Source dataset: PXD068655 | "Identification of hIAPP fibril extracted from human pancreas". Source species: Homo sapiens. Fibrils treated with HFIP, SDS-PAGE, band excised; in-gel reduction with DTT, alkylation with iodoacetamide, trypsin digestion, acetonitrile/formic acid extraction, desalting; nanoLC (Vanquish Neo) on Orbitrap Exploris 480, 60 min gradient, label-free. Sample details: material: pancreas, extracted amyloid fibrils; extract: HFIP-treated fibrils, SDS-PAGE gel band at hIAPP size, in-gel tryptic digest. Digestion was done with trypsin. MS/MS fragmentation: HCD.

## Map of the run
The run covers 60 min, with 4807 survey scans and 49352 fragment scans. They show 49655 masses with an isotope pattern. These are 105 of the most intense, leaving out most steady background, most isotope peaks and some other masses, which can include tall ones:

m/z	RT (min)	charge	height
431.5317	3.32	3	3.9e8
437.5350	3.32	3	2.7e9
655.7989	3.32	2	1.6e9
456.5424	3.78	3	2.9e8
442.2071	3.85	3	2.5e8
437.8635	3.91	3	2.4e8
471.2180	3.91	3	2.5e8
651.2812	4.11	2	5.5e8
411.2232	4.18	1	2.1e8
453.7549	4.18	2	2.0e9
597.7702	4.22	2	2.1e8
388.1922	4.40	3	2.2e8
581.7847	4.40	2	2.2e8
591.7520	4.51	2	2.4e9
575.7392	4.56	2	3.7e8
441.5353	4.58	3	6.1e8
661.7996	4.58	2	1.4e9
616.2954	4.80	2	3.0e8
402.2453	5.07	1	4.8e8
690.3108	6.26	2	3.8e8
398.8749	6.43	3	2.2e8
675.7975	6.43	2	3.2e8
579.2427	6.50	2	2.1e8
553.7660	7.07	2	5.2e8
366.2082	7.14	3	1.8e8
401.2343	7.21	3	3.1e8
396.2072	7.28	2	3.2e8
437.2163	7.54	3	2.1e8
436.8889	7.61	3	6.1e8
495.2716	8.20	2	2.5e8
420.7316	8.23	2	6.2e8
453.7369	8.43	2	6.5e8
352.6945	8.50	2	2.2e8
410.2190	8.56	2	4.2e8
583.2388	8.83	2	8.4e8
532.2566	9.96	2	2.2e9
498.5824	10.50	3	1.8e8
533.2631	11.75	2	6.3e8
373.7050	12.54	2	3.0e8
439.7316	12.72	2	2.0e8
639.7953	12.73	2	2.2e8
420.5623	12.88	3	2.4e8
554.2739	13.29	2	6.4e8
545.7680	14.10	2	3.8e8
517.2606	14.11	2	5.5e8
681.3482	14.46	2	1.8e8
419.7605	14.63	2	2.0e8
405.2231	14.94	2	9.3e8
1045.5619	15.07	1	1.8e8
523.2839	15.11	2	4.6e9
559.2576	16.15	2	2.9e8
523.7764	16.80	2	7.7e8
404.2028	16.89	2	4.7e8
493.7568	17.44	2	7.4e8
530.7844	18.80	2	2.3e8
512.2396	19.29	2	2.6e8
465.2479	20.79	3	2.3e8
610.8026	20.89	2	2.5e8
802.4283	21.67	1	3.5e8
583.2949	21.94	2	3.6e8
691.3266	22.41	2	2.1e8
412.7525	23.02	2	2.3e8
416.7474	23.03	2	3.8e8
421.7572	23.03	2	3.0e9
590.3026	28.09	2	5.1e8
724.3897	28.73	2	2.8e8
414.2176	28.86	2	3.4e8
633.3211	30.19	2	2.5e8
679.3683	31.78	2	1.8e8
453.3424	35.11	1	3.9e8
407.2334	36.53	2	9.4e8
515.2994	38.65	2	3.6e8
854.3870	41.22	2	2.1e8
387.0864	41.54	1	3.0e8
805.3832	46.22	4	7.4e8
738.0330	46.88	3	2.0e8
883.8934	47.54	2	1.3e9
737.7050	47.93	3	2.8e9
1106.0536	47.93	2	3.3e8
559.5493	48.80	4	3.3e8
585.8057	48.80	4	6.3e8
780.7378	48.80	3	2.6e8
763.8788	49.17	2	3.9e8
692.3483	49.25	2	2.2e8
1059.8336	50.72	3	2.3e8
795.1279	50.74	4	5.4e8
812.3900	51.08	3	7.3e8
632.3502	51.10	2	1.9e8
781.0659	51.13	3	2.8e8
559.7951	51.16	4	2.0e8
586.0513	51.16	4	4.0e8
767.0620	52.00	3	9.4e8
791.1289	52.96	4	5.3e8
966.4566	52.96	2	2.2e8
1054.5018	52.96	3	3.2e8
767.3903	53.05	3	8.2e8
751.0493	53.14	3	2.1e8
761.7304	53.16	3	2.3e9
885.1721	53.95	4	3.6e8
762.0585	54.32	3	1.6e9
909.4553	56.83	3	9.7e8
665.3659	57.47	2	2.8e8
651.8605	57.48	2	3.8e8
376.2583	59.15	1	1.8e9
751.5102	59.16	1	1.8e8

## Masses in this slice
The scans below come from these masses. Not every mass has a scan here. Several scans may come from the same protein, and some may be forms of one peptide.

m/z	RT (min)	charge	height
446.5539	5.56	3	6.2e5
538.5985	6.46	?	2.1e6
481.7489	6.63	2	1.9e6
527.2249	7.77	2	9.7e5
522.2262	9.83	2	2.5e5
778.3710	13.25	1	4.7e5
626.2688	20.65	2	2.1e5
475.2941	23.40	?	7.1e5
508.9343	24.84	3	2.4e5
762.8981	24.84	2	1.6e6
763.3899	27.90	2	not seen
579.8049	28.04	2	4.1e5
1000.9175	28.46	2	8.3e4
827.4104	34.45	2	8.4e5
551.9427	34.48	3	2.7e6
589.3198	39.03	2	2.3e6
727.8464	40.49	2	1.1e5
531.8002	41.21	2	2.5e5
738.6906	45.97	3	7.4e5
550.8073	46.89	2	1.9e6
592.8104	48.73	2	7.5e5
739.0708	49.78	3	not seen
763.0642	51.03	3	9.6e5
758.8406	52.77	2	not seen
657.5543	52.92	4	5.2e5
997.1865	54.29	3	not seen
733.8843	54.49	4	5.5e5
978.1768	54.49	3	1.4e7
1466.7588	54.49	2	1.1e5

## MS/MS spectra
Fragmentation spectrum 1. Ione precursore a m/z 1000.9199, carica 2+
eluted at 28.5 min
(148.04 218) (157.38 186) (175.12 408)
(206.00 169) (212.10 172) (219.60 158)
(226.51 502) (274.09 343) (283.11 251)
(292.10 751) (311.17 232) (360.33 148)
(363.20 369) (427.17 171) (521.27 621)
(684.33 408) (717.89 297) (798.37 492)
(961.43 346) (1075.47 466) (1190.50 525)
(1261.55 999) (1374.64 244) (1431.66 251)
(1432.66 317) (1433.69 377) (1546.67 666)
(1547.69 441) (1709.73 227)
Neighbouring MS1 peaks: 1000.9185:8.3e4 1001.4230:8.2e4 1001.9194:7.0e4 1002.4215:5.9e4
Candidates, best first: {"GSM[Oxidation]YDGLADNYNYGTTSR": "very strong"}
Fragment ions:
y1: 175.12
b3-H2O: 274.09
b3: 292.10
y3: 363.20
y5: 521.27
y6: 684.33
y7: 798.37
y8: 961.43
y9: 1075.47
y10: 1190.50
y11: 1261.55
y12: 1374.64
y13: 1431.66
y13 13C: 1432.66
y14: 1546.67
y15: 1709.73

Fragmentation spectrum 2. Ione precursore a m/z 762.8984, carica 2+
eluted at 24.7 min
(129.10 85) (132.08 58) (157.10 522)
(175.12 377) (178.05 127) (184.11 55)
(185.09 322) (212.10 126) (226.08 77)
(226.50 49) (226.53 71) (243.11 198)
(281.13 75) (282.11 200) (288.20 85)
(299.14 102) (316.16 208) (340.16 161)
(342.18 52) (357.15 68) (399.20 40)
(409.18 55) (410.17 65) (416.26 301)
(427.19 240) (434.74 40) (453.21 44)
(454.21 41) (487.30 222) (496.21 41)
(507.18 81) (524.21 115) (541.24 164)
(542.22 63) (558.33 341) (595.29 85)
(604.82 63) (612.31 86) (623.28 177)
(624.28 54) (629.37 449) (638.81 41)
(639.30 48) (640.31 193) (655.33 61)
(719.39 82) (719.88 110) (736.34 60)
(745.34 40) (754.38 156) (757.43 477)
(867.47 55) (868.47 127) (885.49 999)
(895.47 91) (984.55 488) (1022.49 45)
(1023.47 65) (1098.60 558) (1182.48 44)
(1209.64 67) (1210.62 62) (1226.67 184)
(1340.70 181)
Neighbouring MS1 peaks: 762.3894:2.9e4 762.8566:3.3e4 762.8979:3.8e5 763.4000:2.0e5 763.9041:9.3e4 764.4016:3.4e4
Candidates, best first: {"SPNQNVQQAAAGALR": "very strong"}
Fragment ions:
a2: 157.10
y1: 175.12
internal PN-CO: 184.11
b2: 185.09
internal PN: 212.10
internal NQ: 243.11
b3-H2O: 281.13
b3-NH3: 282.11
y2: 288.20
b3: 299.14
internal PNQ: 340.16
internal QNV: 342.18
internal NQN: 357.15
a4: 399.20
b4-H2O: 409.18
b4-NH3: 410.17
y4: 416.26
b4: 427.19
y9-NH3 2+: 434.74
y5: 487.30
b5-NH3: 524.21
b5: 541.24
y6: 558.33
a6: 612.31
b6-NH3: 623.28
y7: 629.37
b6: 640.31
y14 2+: 719.39
y14 2+ 13C: 719.88
parent-NH3 2+: 754.38
y8: 757.43
y9-NH3: 868.47
y9: 885.49
y10: 984.55
y11: 1098.60
y12-NH3: 1209.64
y12: 1226.67
y13: 1340.70

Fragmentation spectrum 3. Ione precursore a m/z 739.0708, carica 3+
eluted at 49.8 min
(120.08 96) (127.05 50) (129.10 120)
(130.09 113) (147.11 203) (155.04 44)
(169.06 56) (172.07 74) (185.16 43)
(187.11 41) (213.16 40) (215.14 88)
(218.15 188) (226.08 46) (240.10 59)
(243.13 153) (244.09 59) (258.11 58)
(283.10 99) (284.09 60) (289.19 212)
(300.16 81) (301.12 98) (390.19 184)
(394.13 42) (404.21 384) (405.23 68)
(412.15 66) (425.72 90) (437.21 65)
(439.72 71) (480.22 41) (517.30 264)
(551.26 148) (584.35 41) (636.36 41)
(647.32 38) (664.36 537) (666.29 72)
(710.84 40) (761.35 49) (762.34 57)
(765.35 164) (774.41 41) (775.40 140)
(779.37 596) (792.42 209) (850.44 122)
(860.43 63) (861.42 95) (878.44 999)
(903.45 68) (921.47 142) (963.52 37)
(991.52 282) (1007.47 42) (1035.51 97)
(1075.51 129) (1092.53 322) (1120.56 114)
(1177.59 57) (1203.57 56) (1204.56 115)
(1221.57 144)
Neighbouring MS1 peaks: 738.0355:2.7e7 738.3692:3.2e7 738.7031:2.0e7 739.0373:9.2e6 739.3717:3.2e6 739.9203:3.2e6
Candidates, best first: {"KFLVHNVKELEVLLMC[Carbamidomethyl]N[Deamidated]K": "moderate"}
Fragment ions:
Imm-F: 120.08
y1-H2O: 129.10
y1-NH3: 130.09
y1: 147.11
y6 2+: 390.19
y7 2+: 439.72
y5: 666.29
y6-NH3: 762.34
y6: 779.37
y7-NH3: 861.42
y7: 878.44
y8: 1007.47
y9: 1120.56

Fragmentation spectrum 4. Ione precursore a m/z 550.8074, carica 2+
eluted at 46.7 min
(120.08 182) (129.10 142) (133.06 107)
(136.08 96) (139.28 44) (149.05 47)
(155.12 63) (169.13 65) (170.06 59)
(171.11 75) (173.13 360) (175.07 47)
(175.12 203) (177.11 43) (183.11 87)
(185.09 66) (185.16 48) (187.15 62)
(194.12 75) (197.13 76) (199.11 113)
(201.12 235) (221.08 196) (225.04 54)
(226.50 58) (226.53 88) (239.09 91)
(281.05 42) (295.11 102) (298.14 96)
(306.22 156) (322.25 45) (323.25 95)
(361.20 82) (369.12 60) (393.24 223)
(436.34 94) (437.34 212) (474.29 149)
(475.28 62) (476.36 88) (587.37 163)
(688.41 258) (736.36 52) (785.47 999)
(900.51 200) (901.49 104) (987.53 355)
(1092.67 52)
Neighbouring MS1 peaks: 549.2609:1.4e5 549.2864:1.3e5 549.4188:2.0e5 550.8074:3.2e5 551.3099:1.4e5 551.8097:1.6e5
Candidates, best first: {"ISDPTILWR": "very strong"}
Fragment ions:
internal PT-CO: 171.11
a2: 173.13
y1: 175.12
b2-H2O: 183.11
internal PT: 199.11
b2: 201.12
b3-H2O: 298.14
y2: 361.20
y6 2+: 393.24
y3: 474.29
y4: 587.37
y5: 688.41
y6: 785.47
y7: 900.51
y8: 987.53

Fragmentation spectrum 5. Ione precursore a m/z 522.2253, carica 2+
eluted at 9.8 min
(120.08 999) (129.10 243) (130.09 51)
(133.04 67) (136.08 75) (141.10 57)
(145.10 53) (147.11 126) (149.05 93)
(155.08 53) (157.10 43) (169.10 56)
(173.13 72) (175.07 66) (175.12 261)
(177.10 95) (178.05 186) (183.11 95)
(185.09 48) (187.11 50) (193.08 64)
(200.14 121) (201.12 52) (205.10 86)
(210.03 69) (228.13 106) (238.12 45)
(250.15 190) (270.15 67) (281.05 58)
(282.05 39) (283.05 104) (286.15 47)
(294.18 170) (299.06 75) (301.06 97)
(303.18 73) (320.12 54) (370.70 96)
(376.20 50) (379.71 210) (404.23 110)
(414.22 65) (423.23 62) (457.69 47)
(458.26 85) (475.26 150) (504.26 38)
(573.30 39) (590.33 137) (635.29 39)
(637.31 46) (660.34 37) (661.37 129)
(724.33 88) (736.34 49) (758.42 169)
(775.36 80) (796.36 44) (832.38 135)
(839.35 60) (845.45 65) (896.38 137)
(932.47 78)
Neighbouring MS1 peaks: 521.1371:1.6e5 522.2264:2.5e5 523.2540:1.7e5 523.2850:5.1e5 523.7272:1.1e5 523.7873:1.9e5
Candidates, best first: {"FGDSN[Deamidated]TVM[Oxidation]R": "moderate"}
Fragment ions:
Imm-F: 120.08
y1: 175.12
a2: 177.10
b2: 205.10
b3: 320.12
y4-H2O: 504.26
y5-CH4SO: 573.30
y5: 637.31
y6-CH4SO: 660.34
y6: 724.33
y7-CH4SO: 775.36
y8-CH4SO: 832.38
y7: 839.35
y8: 896.38

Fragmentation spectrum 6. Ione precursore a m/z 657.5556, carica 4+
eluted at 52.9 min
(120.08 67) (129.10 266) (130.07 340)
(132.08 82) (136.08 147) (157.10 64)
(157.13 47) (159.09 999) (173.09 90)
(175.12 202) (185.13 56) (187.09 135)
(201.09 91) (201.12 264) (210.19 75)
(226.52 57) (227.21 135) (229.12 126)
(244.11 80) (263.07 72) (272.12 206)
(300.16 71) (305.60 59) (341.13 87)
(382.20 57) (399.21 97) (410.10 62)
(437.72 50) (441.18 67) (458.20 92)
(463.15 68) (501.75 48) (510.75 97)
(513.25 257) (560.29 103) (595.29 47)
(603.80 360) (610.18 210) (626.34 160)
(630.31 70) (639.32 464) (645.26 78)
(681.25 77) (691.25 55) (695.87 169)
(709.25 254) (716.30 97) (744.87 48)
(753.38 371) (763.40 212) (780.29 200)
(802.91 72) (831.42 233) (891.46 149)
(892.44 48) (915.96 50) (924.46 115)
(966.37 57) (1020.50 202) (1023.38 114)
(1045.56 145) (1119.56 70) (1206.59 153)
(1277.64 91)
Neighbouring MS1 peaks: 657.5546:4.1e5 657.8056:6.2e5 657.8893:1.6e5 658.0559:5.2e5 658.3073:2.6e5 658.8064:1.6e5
Candidates, best first: {"AEM[Oxidation]DM[Oxidation]VAWGVDLASVEQHINSHR": "very strong"}
Fragment ions:
internal GV-CO: 129.10
internal GV: 157.10
internal LA-CO: 157.13
Imm-W: 159.09
a2: 173.09
y1: 175.12
internal LA: 185.13
b2: 201.09
internal DL-CO: 201.12
internal DL: 229.12
internal WG: 244.11
internal M[Oxidation]D: 263.07
internal GVD: 272.12
internal DLA: 300.16
y6 2+: 382.20
y3: 399.21
internal M[Oxidation]DM[Oxidation]: 410.10
y7-NH3 2+: 437.72
internal WGVD: 458.20
b4: 463.15
y8-H2O 2+: 501.75
y8 2+: 510.75
y4: 513.25
y9 2+: 560.29
y10-NH3 2+: 595.29
y10 2+: 603.80
b5: 610.18
y5: 626.34
y11-H2O 2+: 630.31
y11 2+: 639.32
b6-CH4SO: 645.26
a6: 681.25
b6-H2O: 691.25
y12 2+: 695.87
b6: 709.25
b7-CH4SO: 716.30
y13-NH3 2+: 744.87
y13 2+: 753.38
y6: 763.40
b7: 780.29
y14 2+: 802.91
y15 2+: 831.42
y7: 891.46
y16-NH3 2+: 915.96
y16 2+: 924.46
b8: 966.37
y8: 1020.50
b9: 1023.38
y9: 1119.56
y10: 1206.59
y11: 1277.64

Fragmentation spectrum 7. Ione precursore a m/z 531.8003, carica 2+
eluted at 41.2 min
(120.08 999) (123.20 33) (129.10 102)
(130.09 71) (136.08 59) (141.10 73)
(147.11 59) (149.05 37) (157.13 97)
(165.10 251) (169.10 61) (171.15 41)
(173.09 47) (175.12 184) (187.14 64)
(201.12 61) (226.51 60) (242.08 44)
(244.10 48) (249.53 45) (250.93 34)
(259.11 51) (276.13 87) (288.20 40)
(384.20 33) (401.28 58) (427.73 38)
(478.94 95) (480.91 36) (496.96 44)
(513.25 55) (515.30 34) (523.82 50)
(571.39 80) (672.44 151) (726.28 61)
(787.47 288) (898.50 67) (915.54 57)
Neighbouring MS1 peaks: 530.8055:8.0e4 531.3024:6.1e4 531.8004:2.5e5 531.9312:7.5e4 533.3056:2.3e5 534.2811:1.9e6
Candidates, best first: {"FQDTGLLLR": "very strong"}
Fragment ions:
Imm-F: 120.08
y1: 175.12
internal QD: 244.10
b2-NH3: 259.11
b2: 276.13
y2: 288.20
y3: 401.28
y5: 571.39
y6: 672.44
y7: 787.47
y8-NH3: 898.50
y8: 915.54

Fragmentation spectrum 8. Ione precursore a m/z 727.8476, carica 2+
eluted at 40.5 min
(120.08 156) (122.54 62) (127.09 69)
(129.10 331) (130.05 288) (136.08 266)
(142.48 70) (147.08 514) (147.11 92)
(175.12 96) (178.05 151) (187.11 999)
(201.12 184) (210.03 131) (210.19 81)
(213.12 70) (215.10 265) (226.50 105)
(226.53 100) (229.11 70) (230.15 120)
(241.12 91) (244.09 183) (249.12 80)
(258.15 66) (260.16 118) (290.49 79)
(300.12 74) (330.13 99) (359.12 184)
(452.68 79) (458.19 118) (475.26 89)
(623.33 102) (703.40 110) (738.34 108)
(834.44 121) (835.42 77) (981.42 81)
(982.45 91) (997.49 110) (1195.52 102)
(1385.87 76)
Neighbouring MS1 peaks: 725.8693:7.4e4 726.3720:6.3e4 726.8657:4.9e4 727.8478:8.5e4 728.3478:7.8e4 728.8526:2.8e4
Candidates, best first: {"DVDGAYMTKVDLQ": "very strong"}
Fragment ions:
y1-NH3: 130.05
Imm-Y: 136.08
y1: 147.08
a2: 187.11
b2: 215.10
internal TK: 230.15
internal DGA: 244.09
y2: 260.16
b3: 330.13
b5: 458.19
y6: 703.40
y7: 834.44
b9: 981.42
y8: 997.49
b11: 1195.52

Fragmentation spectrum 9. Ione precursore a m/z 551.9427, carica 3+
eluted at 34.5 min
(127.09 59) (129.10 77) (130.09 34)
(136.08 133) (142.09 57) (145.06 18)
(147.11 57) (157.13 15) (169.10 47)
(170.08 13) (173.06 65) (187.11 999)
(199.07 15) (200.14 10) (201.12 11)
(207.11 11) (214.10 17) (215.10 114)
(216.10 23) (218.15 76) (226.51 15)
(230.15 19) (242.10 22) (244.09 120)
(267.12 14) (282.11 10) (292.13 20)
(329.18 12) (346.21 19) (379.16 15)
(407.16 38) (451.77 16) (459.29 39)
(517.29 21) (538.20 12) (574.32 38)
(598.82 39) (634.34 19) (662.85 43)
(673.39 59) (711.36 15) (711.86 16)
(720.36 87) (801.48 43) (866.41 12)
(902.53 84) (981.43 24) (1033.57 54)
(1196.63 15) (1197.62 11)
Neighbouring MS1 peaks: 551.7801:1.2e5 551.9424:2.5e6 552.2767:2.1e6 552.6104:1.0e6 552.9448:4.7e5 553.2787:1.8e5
Relative to scan 8, the neutral mass is about 199.13 Da heavier. The peaks in common include that scan's b2 and b9. Shifted by that mass: scan 8's y1 to 346.21 (y3 here), y2 to 459.29 (y4 here), y6 to 902.53 (y8 here), y7 to 1033.57 (y9 here), y8 to 1196.63 (y10 here).
Candidates, best first: {"DVDGAYMTKVDLQAK": "very strong"}
Fragment ions:
y1-H2O: 129.10
y1-NH3: 130.09
Imm-Y: 136.08
internal DG-CO: 145.06
y1: 147.11
internal DG: 173.06
a2: 187.11
y2-H2O: 200.14
y2-NH3: 201.12
b2: 215.10
y2: 218.15
y4 2+: 230.15
internal DGA: 244.09
internal GAY: 292.13
y3-NH3: 329.18
y3: 346.21
internal DGAY: 407.16
y8 2+: 451.77
y4: 459.29
y9 2+: 517.29
y5: 574.32
y10 2+: 598.82
y11 2+: 634.34
y12 2+: 662.85
y6: 673.39
y13-H2O 2+: 711.36
y13-NH3 2+: 711.86
y13 2+: 720.36
y7: 801.48
y8: 902.53
b9: 981.43
y9: 1033.57
y10: 1196.63

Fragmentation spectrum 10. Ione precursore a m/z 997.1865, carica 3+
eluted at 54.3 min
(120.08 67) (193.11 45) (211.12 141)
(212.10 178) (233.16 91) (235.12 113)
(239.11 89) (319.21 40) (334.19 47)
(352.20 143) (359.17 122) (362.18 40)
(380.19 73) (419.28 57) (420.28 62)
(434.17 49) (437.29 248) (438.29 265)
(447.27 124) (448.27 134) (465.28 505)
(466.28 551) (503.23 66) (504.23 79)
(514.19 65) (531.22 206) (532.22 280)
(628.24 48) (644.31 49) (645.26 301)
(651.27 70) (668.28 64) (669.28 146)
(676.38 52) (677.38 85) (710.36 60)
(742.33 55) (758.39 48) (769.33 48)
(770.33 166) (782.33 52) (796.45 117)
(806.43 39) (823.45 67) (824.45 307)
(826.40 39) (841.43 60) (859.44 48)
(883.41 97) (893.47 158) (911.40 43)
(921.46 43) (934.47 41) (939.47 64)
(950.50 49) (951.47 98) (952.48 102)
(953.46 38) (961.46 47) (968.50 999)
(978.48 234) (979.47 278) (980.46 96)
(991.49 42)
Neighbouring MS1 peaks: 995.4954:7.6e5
Candidates, best first: {"FLEQQNQVLQTKWELLQQVD[Carbamidomethyl]TSTR": "very weak", "M[Oxidation]WTPRPALHVHVILYSPIHRC[Carbamidomethyl]YAR": "very weak", "FLEQQNQVLQTKWE[Carbamidomethyl]LLQQVDTSTR": "very weak", "FLE[Carbamidomethyl]QQNQVLQTKWELLQQVDTSTR": "very weak"}
Fragment ions, assuming the first:
Imm-F: 120.08
a2: 233.16
y12-NH3 2+: 758.39
b15-H2O 2+: 934.47
y8: 991.49

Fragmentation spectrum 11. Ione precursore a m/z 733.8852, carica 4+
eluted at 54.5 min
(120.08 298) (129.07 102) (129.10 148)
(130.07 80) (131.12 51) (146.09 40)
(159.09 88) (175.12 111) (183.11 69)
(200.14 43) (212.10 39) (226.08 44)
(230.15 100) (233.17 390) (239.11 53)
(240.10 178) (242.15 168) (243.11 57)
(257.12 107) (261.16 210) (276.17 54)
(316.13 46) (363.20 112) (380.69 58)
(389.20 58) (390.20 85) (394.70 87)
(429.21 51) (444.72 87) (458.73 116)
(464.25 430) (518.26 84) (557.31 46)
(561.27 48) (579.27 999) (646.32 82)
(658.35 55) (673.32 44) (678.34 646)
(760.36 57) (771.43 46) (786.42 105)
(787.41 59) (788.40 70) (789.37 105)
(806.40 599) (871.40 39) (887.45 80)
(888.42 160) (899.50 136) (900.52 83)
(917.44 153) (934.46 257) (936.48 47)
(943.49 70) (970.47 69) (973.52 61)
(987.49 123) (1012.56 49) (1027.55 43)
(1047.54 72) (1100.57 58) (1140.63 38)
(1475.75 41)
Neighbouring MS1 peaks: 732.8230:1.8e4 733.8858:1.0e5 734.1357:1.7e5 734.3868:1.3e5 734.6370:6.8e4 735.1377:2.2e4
Candidates, best first: {"FLEQQNQVLQTKWELLQQVDTSTR": "very strong"}
Fragment ions:
Imm-F: 120.08
Imm-W: 159.09
y1: 175.12
internal TK: 230.15
a2: 233.17
internal LQ: 242.15
internal QN: 243.11
internal QQ: 257.12
b2: 261.16
y2: 276.17
internal WE: 316.13
y3: 363.20
b3: 390.20
y7-H2O 2+: 394.70
internal WEL: 429.21
y8-H2O 2+: 458.73
y4: 464.25
b4: 518.26
internal KWEL: 557.31
y5-H2O: 561.27
y5: 579.27
b5: 646.32
y6: 678.34
b6: 760.36
y7-H2O: 788.40
y7-NH3: 789.37
y7: 806.40
b7-NH3: 871.40
b7: 888.42
y8-NH3: 917.44
y8: 934.46
b15 2+: 943.49
b8-NH3: 970.47
y16 2+: 973.52
b8: 987.49
y9: 1047.54
b9: 1100.57
y12: 1475.75

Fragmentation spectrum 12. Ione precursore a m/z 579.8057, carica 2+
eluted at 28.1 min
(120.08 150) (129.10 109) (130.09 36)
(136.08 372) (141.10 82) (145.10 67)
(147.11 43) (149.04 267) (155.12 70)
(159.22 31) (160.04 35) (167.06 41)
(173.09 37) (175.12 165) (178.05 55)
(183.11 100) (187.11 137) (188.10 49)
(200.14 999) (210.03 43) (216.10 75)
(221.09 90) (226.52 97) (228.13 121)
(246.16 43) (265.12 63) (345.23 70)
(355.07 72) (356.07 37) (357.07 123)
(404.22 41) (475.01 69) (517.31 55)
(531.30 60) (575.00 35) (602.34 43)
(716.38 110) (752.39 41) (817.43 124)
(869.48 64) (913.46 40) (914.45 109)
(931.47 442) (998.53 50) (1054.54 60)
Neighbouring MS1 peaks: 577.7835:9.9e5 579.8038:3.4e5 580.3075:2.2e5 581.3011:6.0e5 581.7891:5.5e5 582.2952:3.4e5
Candidates, best first: {"NINTNAWVAR": "very strong"}
Fragment ions:
y1: 175.12
internal NT-CO: 188.10
a2: 200.14
internal NT: 216.10
b2: 228.13
y2: 246.16
y3: 345.23
y4: 531.30
y5: 602.34
y6: 716.38
y7: 817.43
b8: 913.46
y8-NH3: 914.45
y8: 931.47

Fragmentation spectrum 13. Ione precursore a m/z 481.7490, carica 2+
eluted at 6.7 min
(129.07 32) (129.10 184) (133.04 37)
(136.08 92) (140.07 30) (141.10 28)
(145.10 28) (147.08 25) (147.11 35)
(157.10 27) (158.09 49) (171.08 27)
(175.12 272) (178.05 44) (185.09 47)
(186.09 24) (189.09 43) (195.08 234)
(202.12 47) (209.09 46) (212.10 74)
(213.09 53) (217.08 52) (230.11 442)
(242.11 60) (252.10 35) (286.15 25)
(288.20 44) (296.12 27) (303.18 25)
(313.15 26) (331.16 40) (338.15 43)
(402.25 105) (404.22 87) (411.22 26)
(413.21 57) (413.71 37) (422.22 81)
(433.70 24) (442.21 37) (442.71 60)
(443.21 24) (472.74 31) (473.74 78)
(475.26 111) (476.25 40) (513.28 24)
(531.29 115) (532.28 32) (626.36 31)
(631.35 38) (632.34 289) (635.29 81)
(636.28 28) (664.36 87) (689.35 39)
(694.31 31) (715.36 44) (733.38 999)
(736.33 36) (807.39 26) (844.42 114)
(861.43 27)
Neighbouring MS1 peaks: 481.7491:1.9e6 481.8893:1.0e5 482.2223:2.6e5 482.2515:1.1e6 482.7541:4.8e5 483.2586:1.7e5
Candidates, best first: {"TQTTENLR": "very strong"}
Fragment ions:
y1-NH3: 158.09
y1: 175.12
a2: 202.12
b2-H2O: 212.10
b2-NH3: 213.09
b2: 230.11
y2: 288.20
b3: 331.16
y3: 402.25
y7-H2O 2+: 422.22
parent-H2O 2+: 472.74
y4-H2O: 513.28
y4: 531.29
y5: 632.34
y6: 733.38
y7-NH3: 844.42

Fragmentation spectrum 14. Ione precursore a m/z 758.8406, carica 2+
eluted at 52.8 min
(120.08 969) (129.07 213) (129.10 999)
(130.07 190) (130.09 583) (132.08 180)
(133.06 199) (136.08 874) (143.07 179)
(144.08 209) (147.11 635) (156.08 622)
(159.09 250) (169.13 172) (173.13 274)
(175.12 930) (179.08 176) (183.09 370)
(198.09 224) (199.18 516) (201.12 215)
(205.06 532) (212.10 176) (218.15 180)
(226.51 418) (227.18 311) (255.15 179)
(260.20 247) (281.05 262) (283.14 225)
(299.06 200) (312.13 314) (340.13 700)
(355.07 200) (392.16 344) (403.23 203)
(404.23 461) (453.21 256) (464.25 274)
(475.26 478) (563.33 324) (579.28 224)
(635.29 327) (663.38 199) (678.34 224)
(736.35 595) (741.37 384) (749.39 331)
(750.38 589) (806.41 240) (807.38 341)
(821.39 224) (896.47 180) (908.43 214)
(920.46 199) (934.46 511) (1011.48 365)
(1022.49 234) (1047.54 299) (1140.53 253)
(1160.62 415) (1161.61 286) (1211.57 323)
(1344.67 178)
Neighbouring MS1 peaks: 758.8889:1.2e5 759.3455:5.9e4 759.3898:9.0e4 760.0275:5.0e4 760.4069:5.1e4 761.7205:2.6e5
Candidates, best first: {"M[Oxidation]GTAEDFADQFLR": "very strong"}
Fragment ions:
Imm-F: 120.08
y1: 175.12
b2: 205.06
y4: 563.33
y6: 749.39
y7: 896.47
y8: 1011.48
y9: 1140.53
y10: 1211.57

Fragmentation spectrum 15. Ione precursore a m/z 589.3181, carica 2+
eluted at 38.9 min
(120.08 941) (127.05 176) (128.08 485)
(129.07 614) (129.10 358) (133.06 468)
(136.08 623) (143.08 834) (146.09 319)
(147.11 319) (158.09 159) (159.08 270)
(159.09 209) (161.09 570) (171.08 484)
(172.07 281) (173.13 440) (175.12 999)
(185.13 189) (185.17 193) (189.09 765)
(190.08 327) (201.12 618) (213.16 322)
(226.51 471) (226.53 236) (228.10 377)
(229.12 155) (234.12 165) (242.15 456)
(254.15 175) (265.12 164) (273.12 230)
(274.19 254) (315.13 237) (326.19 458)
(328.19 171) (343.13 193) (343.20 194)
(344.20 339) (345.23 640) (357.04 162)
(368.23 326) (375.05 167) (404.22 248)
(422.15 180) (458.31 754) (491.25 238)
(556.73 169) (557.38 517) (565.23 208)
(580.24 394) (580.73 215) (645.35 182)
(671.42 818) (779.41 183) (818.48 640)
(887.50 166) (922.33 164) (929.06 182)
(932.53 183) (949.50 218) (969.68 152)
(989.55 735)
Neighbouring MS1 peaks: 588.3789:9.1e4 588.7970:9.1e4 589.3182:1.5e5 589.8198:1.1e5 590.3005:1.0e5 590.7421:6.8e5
Candidates, best first: {"STGNFNVLAVR": "very strong"}
Fragment ions:
Imm-F: 120.08
y1-NH3: 158.09
a2: 161.09
b2-H2O: 171.08
y1: 175.12
b2: 189.09
b3-H2O: 228.10
internal TGN: 273.12
y2: 274.19
y3-NH3: 328.19
b4-NH3: 343.13
y3: 345.23
y4: 458.31
y5: 557.38
y6: 671.42
y7: 818.48
y8: 932.53
y9: 989.55

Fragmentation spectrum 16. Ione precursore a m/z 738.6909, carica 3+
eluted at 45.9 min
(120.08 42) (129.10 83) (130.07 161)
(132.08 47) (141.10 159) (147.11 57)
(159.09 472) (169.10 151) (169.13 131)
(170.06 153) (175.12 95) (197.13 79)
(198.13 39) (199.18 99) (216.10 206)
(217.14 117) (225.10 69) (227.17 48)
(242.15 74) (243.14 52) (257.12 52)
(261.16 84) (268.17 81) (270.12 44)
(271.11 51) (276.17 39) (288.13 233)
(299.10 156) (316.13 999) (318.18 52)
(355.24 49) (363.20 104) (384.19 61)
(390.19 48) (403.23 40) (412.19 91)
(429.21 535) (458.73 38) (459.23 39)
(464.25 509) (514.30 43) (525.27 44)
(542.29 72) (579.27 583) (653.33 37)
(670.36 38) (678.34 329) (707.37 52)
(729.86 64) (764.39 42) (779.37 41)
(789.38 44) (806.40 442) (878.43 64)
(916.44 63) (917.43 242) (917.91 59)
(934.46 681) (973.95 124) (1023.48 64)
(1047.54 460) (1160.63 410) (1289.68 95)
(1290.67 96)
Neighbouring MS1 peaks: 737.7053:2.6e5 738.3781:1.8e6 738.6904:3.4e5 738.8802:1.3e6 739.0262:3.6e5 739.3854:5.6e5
Candidates, best first: none found

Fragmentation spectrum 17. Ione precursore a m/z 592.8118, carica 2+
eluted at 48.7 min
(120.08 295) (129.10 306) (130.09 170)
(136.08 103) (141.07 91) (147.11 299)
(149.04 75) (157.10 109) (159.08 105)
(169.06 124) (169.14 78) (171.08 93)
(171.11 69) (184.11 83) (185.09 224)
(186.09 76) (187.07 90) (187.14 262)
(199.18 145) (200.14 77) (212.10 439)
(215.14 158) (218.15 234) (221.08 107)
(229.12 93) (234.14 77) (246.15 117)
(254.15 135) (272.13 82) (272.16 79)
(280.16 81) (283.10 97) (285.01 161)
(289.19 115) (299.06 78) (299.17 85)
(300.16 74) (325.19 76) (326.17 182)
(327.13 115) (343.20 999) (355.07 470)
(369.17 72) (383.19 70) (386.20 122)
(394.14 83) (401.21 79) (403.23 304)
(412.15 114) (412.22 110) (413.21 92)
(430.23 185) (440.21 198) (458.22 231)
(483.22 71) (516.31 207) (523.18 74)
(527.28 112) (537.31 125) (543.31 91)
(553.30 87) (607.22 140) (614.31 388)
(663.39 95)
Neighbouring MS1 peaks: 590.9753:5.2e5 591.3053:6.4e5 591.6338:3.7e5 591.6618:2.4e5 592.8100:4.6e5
Candidates, best first: {"ADLTGISPSPNL": "very strong"}
Fragment ions:
a2: 159.08
b2-H2O: 169.06
b2: 187.07
y2-NH3: 229.12
y2: 246.15
internal SPS: 272.13
a3: 272.16
b3: 300.16
y3-H2O: 325.19
y3-NH3: 326.17
y3: 343.20
b4-H2O: 383.19
b4: 401.21
y4-H2O: 412.22
y4: 430.23
b5-H2O: 440.21
b5: 458.22
y5: 527.28
b6-H2O: 553.30
y6: 614.31

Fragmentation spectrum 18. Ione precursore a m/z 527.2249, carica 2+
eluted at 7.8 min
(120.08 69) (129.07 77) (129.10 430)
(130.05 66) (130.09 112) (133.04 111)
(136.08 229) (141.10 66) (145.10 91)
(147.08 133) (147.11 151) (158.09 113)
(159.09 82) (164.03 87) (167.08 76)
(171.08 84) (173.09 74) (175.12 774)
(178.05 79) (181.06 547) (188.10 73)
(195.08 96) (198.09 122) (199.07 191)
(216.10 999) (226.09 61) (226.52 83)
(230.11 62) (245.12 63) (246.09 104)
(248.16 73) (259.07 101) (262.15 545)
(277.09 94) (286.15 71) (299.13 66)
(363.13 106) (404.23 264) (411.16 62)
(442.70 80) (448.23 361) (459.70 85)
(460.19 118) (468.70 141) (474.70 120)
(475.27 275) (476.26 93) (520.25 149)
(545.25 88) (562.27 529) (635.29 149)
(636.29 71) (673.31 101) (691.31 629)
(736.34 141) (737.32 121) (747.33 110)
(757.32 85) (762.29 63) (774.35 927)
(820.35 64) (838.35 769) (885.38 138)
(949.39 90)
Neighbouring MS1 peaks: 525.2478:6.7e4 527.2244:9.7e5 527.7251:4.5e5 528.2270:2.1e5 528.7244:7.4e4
Candidates, best first: {"SQM[Oxidation]ENWSR": "very strong"}
Fragment ions:
y1-NH3: 158.09
Imm-W: 159.09
y1: 175.12
a2: 188.10
b2-H2O: 198.09
b2-NH3: 199.07
b2: 216.10
y2-NH3: 245.12
internal M[Oxidation]E-H2O: 259.07
y2: 262.15
internal M[Oxidation]E: 277.09
b3-CH4SO: 299.13
b3: 363.13
y6-NH3 2+: 411.16
y3: 448.23
y7-H2O 2+: 474.70
y4-NH3: 545.25
y4: 562.27
y5-H2O: 673.31
y5: 691.31
y6-CH4SO: 774.35
y6-H2O: 820.35
y6: 838.35
y7-NH3: 949.39

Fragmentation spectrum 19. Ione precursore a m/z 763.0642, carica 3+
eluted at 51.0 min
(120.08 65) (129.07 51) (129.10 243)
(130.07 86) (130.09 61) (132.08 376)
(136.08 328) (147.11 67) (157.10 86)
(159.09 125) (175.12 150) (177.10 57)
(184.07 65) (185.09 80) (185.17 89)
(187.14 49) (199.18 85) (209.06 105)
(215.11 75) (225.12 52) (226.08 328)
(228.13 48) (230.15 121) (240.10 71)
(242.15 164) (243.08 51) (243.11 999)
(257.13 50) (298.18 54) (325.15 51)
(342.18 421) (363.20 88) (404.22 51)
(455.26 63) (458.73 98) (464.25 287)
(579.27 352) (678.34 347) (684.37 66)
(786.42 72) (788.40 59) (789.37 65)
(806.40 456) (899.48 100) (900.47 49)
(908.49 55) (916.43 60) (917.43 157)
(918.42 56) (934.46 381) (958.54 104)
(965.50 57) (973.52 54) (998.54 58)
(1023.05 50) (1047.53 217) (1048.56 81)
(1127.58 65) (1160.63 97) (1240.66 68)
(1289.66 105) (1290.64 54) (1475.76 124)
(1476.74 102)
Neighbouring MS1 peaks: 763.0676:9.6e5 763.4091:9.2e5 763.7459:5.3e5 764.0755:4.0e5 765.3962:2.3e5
Against scan 11, this peptide measures about 645.34 Da lighter. The peaks in common include that scan's y4, y5, y6, y7, y8, y9, y12 and y16 2+.
Candidates, best first: {"NQVLQTKWELLQQVDTSTR": "strong"}
Fragment ions:
Imm-W: 159.09
y1: 175.12
a2: 215.11
b2-NH3: 226.08
internal QV: 228.13
internal TK: 230.15
internal LQ: 242.15
b2: 243.11
internal QQ: 257.13
b3-NH3: 325.15
b3: 342.18
y3: 363.20
b4: 455.26
y8-H2O 2+: 458.73
y4: 464.25
y5: 579.27
y6: 678.34
b6: 684.37
y7-H2O: 788.40
y7-NH3: 789.37
y7: 806.40
y8-NH3: 917.43
y8: 934.46
y16 2+: 973.52
b8: 998.54
y17 2+: 1023.05
y9: 1047.53
b9: 1127.58
y10: 1160.63
b10: 1240.66
y11: 1289.66
y12: 1475.76

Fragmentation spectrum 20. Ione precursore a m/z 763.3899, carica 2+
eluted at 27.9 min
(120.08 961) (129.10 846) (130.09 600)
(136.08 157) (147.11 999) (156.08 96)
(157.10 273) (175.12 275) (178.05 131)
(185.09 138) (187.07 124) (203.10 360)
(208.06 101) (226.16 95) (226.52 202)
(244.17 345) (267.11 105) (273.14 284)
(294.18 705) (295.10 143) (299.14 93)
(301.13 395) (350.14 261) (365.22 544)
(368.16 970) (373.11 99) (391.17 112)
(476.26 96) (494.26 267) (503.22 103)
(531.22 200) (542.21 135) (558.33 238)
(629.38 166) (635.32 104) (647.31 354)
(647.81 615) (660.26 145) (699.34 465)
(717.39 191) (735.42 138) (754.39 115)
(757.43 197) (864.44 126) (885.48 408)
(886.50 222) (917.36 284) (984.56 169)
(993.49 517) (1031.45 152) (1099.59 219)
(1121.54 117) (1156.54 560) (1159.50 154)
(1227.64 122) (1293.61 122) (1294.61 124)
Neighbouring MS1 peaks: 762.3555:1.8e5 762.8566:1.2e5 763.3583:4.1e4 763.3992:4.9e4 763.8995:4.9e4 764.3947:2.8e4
Against scan 2, the neutral mass is about 0.98 Da heavier. Shared peaks include scan 2's b2, b3, y1, y6, y7, y8, y9 and y10. Shifted by that mass: scan 2's b5 to 542.21, y11 to 1099.59, y12 to 1227.64.
Candidates, best first: {"SPNQN[Deamidated]VQQAAAGALR": "very strong"}
Fragment ions:
a2: 157.10
y1: 175.12
b2: 185.09
b3: 299.14
b5: 542.21
y6: 558.33
y7: 629.38
parent-H2O 2+: 754.39
y8: 757.43
y9: 885.48
y10: 984.56
y11: 1099.59
y12: 1227.64

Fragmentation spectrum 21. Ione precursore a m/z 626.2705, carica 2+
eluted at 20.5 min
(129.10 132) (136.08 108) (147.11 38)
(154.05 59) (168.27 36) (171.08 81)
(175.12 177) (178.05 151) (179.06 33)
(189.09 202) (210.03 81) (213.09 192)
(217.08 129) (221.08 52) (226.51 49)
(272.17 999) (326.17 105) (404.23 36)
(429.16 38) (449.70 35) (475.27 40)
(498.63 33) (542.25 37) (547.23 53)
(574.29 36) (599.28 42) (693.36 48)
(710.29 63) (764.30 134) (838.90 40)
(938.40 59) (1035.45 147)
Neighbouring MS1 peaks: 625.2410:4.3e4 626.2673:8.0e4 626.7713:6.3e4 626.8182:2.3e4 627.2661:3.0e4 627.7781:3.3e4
Candidates, best first: {"SEPDLYC[Carbamidomethyl]DPR": "very strong"}
Fragment ions:
Imm-Y: 136.08
y1: 175.12
a2: 189.09
internal PD: 213.09
b2: 217.08
y2: 272.17
internal PDL: 326.17
b4: 429.16
b5: 542.25
y4: 547.23
y5: 710.29
internal PDLYC[Carbamidomethyl]D: 764.30
y7: 938.40
y8: 1035.45

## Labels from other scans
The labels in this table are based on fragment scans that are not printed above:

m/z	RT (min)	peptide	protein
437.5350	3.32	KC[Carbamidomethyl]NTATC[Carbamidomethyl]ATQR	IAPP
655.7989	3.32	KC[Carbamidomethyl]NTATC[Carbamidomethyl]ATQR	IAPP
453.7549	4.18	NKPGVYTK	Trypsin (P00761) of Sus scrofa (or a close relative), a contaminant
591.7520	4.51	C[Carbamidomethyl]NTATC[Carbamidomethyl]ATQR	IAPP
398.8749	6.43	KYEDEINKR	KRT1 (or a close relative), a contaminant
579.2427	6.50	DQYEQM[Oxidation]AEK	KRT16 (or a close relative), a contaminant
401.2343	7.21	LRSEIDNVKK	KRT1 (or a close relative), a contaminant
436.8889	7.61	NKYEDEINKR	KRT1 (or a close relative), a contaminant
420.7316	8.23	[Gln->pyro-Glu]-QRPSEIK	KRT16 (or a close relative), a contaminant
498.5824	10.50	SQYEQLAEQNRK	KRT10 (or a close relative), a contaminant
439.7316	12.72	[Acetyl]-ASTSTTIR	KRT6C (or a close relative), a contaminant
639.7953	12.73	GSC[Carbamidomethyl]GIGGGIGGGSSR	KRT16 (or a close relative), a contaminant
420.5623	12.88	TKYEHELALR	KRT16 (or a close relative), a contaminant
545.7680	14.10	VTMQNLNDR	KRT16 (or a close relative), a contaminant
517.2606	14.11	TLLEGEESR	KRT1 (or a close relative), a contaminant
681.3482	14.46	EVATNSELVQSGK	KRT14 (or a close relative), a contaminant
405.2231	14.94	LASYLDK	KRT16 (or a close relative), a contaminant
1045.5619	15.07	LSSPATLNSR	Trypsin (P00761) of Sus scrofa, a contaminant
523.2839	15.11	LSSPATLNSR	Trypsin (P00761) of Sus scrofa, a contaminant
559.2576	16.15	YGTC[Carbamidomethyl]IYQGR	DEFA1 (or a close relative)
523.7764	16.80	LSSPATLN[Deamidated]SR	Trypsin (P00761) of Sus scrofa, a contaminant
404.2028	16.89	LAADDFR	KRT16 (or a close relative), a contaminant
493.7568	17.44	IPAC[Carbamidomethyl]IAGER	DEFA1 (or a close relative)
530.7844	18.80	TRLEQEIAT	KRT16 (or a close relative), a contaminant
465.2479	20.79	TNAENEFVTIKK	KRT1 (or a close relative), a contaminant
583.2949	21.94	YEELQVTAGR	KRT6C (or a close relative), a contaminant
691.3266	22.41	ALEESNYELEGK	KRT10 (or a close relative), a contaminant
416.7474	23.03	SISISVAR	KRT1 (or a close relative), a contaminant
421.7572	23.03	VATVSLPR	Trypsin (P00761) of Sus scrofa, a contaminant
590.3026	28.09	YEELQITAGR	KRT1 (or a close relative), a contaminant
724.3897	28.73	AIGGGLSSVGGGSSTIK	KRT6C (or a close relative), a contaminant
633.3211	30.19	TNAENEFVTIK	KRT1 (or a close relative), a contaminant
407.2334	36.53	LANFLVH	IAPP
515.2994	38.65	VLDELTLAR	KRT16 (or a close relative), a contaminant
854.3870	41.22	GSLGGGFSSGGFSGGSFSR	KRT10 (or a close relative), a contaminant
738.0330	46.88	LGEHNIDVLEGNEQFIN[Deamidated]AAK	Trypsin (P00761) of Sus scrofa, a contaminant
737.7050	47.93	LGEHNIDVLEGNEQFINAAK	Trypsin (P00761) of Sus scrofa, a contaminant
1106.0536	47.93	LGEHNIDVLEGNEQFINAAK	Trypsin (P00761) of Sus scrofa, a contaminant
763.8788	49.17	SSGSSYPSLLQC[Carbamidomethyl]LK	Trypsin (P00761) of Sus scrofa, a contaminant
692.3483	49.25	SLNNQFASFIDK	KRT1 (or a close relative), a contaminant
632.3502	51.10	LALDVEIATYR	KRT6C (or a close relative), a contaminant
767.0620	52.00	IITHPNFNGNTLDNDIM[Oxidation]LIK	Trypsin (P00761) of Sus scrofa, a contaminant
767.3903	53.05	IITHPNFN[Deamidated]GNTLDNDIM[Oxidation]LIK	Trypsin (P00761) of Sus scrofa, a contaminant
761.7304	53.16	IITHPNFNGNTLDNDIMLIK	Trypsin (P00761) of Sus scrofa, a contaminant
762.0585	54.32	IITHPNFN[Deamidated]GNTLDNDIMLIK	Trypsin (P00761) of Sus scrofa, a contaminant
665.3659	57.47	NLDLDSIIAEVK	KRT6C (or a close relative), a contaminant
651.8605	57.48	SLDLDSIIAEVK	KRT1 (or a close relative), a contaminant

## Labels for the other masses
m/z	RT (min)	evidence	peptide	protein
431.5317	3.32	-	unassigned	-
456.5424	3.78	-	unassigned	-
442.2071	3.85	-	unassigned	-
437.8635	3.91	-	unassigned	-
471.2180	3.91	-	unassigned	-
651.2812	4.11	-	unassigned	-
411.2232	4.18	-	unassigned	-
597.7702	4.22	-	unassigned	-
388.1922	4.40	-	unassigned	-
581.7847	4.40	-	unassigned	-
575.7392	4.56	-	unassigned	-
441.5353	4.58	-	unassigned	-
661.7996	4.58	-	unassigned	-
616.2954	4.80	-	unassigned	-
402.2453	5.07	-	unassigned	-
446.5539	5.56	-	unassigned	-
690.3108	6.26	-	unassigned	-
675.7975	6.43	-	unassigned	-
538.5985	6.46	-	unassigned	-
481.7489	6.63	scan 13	TQTTENLR	DSP
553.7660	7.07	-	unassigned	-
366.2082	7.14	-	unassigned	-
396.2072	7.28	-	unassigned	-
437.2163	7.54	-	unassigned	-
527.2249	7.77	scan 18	SQM[Oxidation]ENWSR	PKP1
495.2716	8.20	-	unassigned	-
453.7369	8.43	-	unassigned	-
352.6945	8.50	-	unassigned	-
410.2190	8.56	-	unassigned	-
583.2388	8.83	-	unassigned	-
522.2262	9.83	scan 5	FGDSN[Deamidated]TVM[Oxidation]R (uncertain)	DSP, if the peptide is right
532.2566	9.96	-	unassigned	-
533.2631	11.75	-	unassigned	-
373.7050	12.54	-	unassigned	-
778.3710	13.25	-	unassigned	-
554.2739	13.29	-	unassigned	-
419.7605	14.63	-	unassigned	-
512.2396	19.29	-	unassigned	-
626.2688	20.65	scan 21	SEPDLYC[Carbamidomethyl]DPR	PKP1
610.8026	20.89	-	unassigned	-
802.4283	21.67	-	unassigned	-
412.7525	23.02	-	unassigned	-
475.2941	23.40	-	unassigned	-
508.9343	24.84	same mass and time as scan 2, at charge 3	SPNQNVQQAAAGALR	PKP1
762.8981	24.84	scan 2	SPNQNVQQAAAGALR	PKP1
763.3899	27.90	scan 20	SPNQN[Deamidated]VQQAAAGALR	PKP1
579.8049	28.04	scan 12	NINTNAWVAR	LPCAT3
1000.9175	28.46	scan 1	GSM[Oxidation]YDGLADNYNYGTTSR	PKP1
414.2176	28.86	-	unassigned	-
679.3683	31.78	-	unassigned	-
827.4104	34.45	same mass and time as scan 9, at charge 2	DVDGAYMTKVDLQAK	KRT1 (or a close relative), a contaminant
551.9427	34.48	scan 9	DVDGAYMTKVDLQAK	KRT1 (or a close relative), a contaminant
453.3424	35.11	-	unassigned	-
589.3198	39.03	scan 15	STGNFNVLAVR	TRAM1
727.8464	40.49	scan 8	DVDGAYMTKVDLQ	KRT1 (or a close relative), a contaminant
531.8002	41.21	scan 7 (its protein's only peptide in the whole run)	FQDTGLLLR	SLC35C2 (rests on one peptide)
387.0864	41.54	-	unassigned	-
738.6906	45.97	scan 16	unassigned	-
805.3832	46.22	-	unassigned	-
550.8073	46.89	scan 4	ISDPTILWR	TRAM1
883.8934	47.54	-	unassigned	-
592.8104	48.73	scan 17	ADLTGISPSPNL	SERPINB12
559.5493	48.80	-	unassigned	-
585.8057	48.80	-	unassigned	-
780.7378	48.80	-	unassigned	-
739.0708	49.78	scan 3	KFLVHNVKELEVLLMC[Carbamidomethyl]N[Deamidated]K (uncertain)	RPL32, if the peptide is right
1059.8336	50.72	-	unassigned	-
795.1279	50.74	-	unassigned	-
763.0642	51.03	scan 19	NQVLQTKWELLQQVDTSTR	KRT1 (or a close relative), a contaminant
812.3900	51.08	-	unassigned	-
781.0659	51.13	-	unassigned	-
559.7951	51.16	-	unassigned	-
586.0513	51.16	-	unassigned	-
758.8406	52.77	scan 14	M[Oxidation]GTAEDFADQFLR	SURF4
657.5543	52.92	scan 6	AEM[Oxidation]DM[Oxidation]VAWGVDLASVEQHINSHR	DSP
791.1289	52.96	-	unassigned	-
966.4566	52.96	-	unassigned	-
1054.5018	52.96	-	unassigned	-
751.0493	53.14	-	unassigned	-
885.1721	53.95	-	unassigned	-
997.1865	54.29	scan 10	FLEQQNQVLQTKWELLQQVD[Carbamidomethyl]TSTR (only a guess)	KRT1 (or a close relative), a contaminant, if the peptide is right
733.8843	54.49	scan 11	FLEQQNQVLQTKWELLQQVDTSTR	KRT1 (or a close relative), a contaminant
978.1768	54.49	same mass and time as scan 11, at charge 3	FLEQQNQVLQTKWELLQQVDTSTR	KRT1 (or a close relative), a contaminant
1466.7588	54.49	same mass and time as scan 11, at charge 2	FLEQQNQVLQTKWELLQQVDTSTR	KRT1 (or a close relative), a contaminant
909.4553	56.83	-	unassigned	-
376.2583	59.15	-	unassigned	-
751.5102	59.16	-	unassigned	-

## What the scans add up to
- Scans 1, 2, 18, 20 and 21: 4 peptides of Plakophilin-1 (PKP1, Q13835). These scans cover residues 68-85, 121-128, 155-164 and 298-312 of its 747 residues.
- Scans 4 and 15: 2 peptides of Translocating chain-associated membrane protein 1 (TRAM1, Q15629). These scans cover residues 146-154 and 287-297 of its 374 residues.
- Scans 6 and 13: 2 peptides of Desmoplakin (DSP, P15924). These scans cover residues 200-222 and 1417-1424 of its 2871 residues. Scan 5 may belong here too.
- Scans 8, 9, 11 and 19: 4 peptides of Keratin, type II cytoskeletal 1 (KRT1, P04264), a common contaminant. These scans cover residues 200-223 and 290-304 of its 644 residues. Scan 10 may belong here too.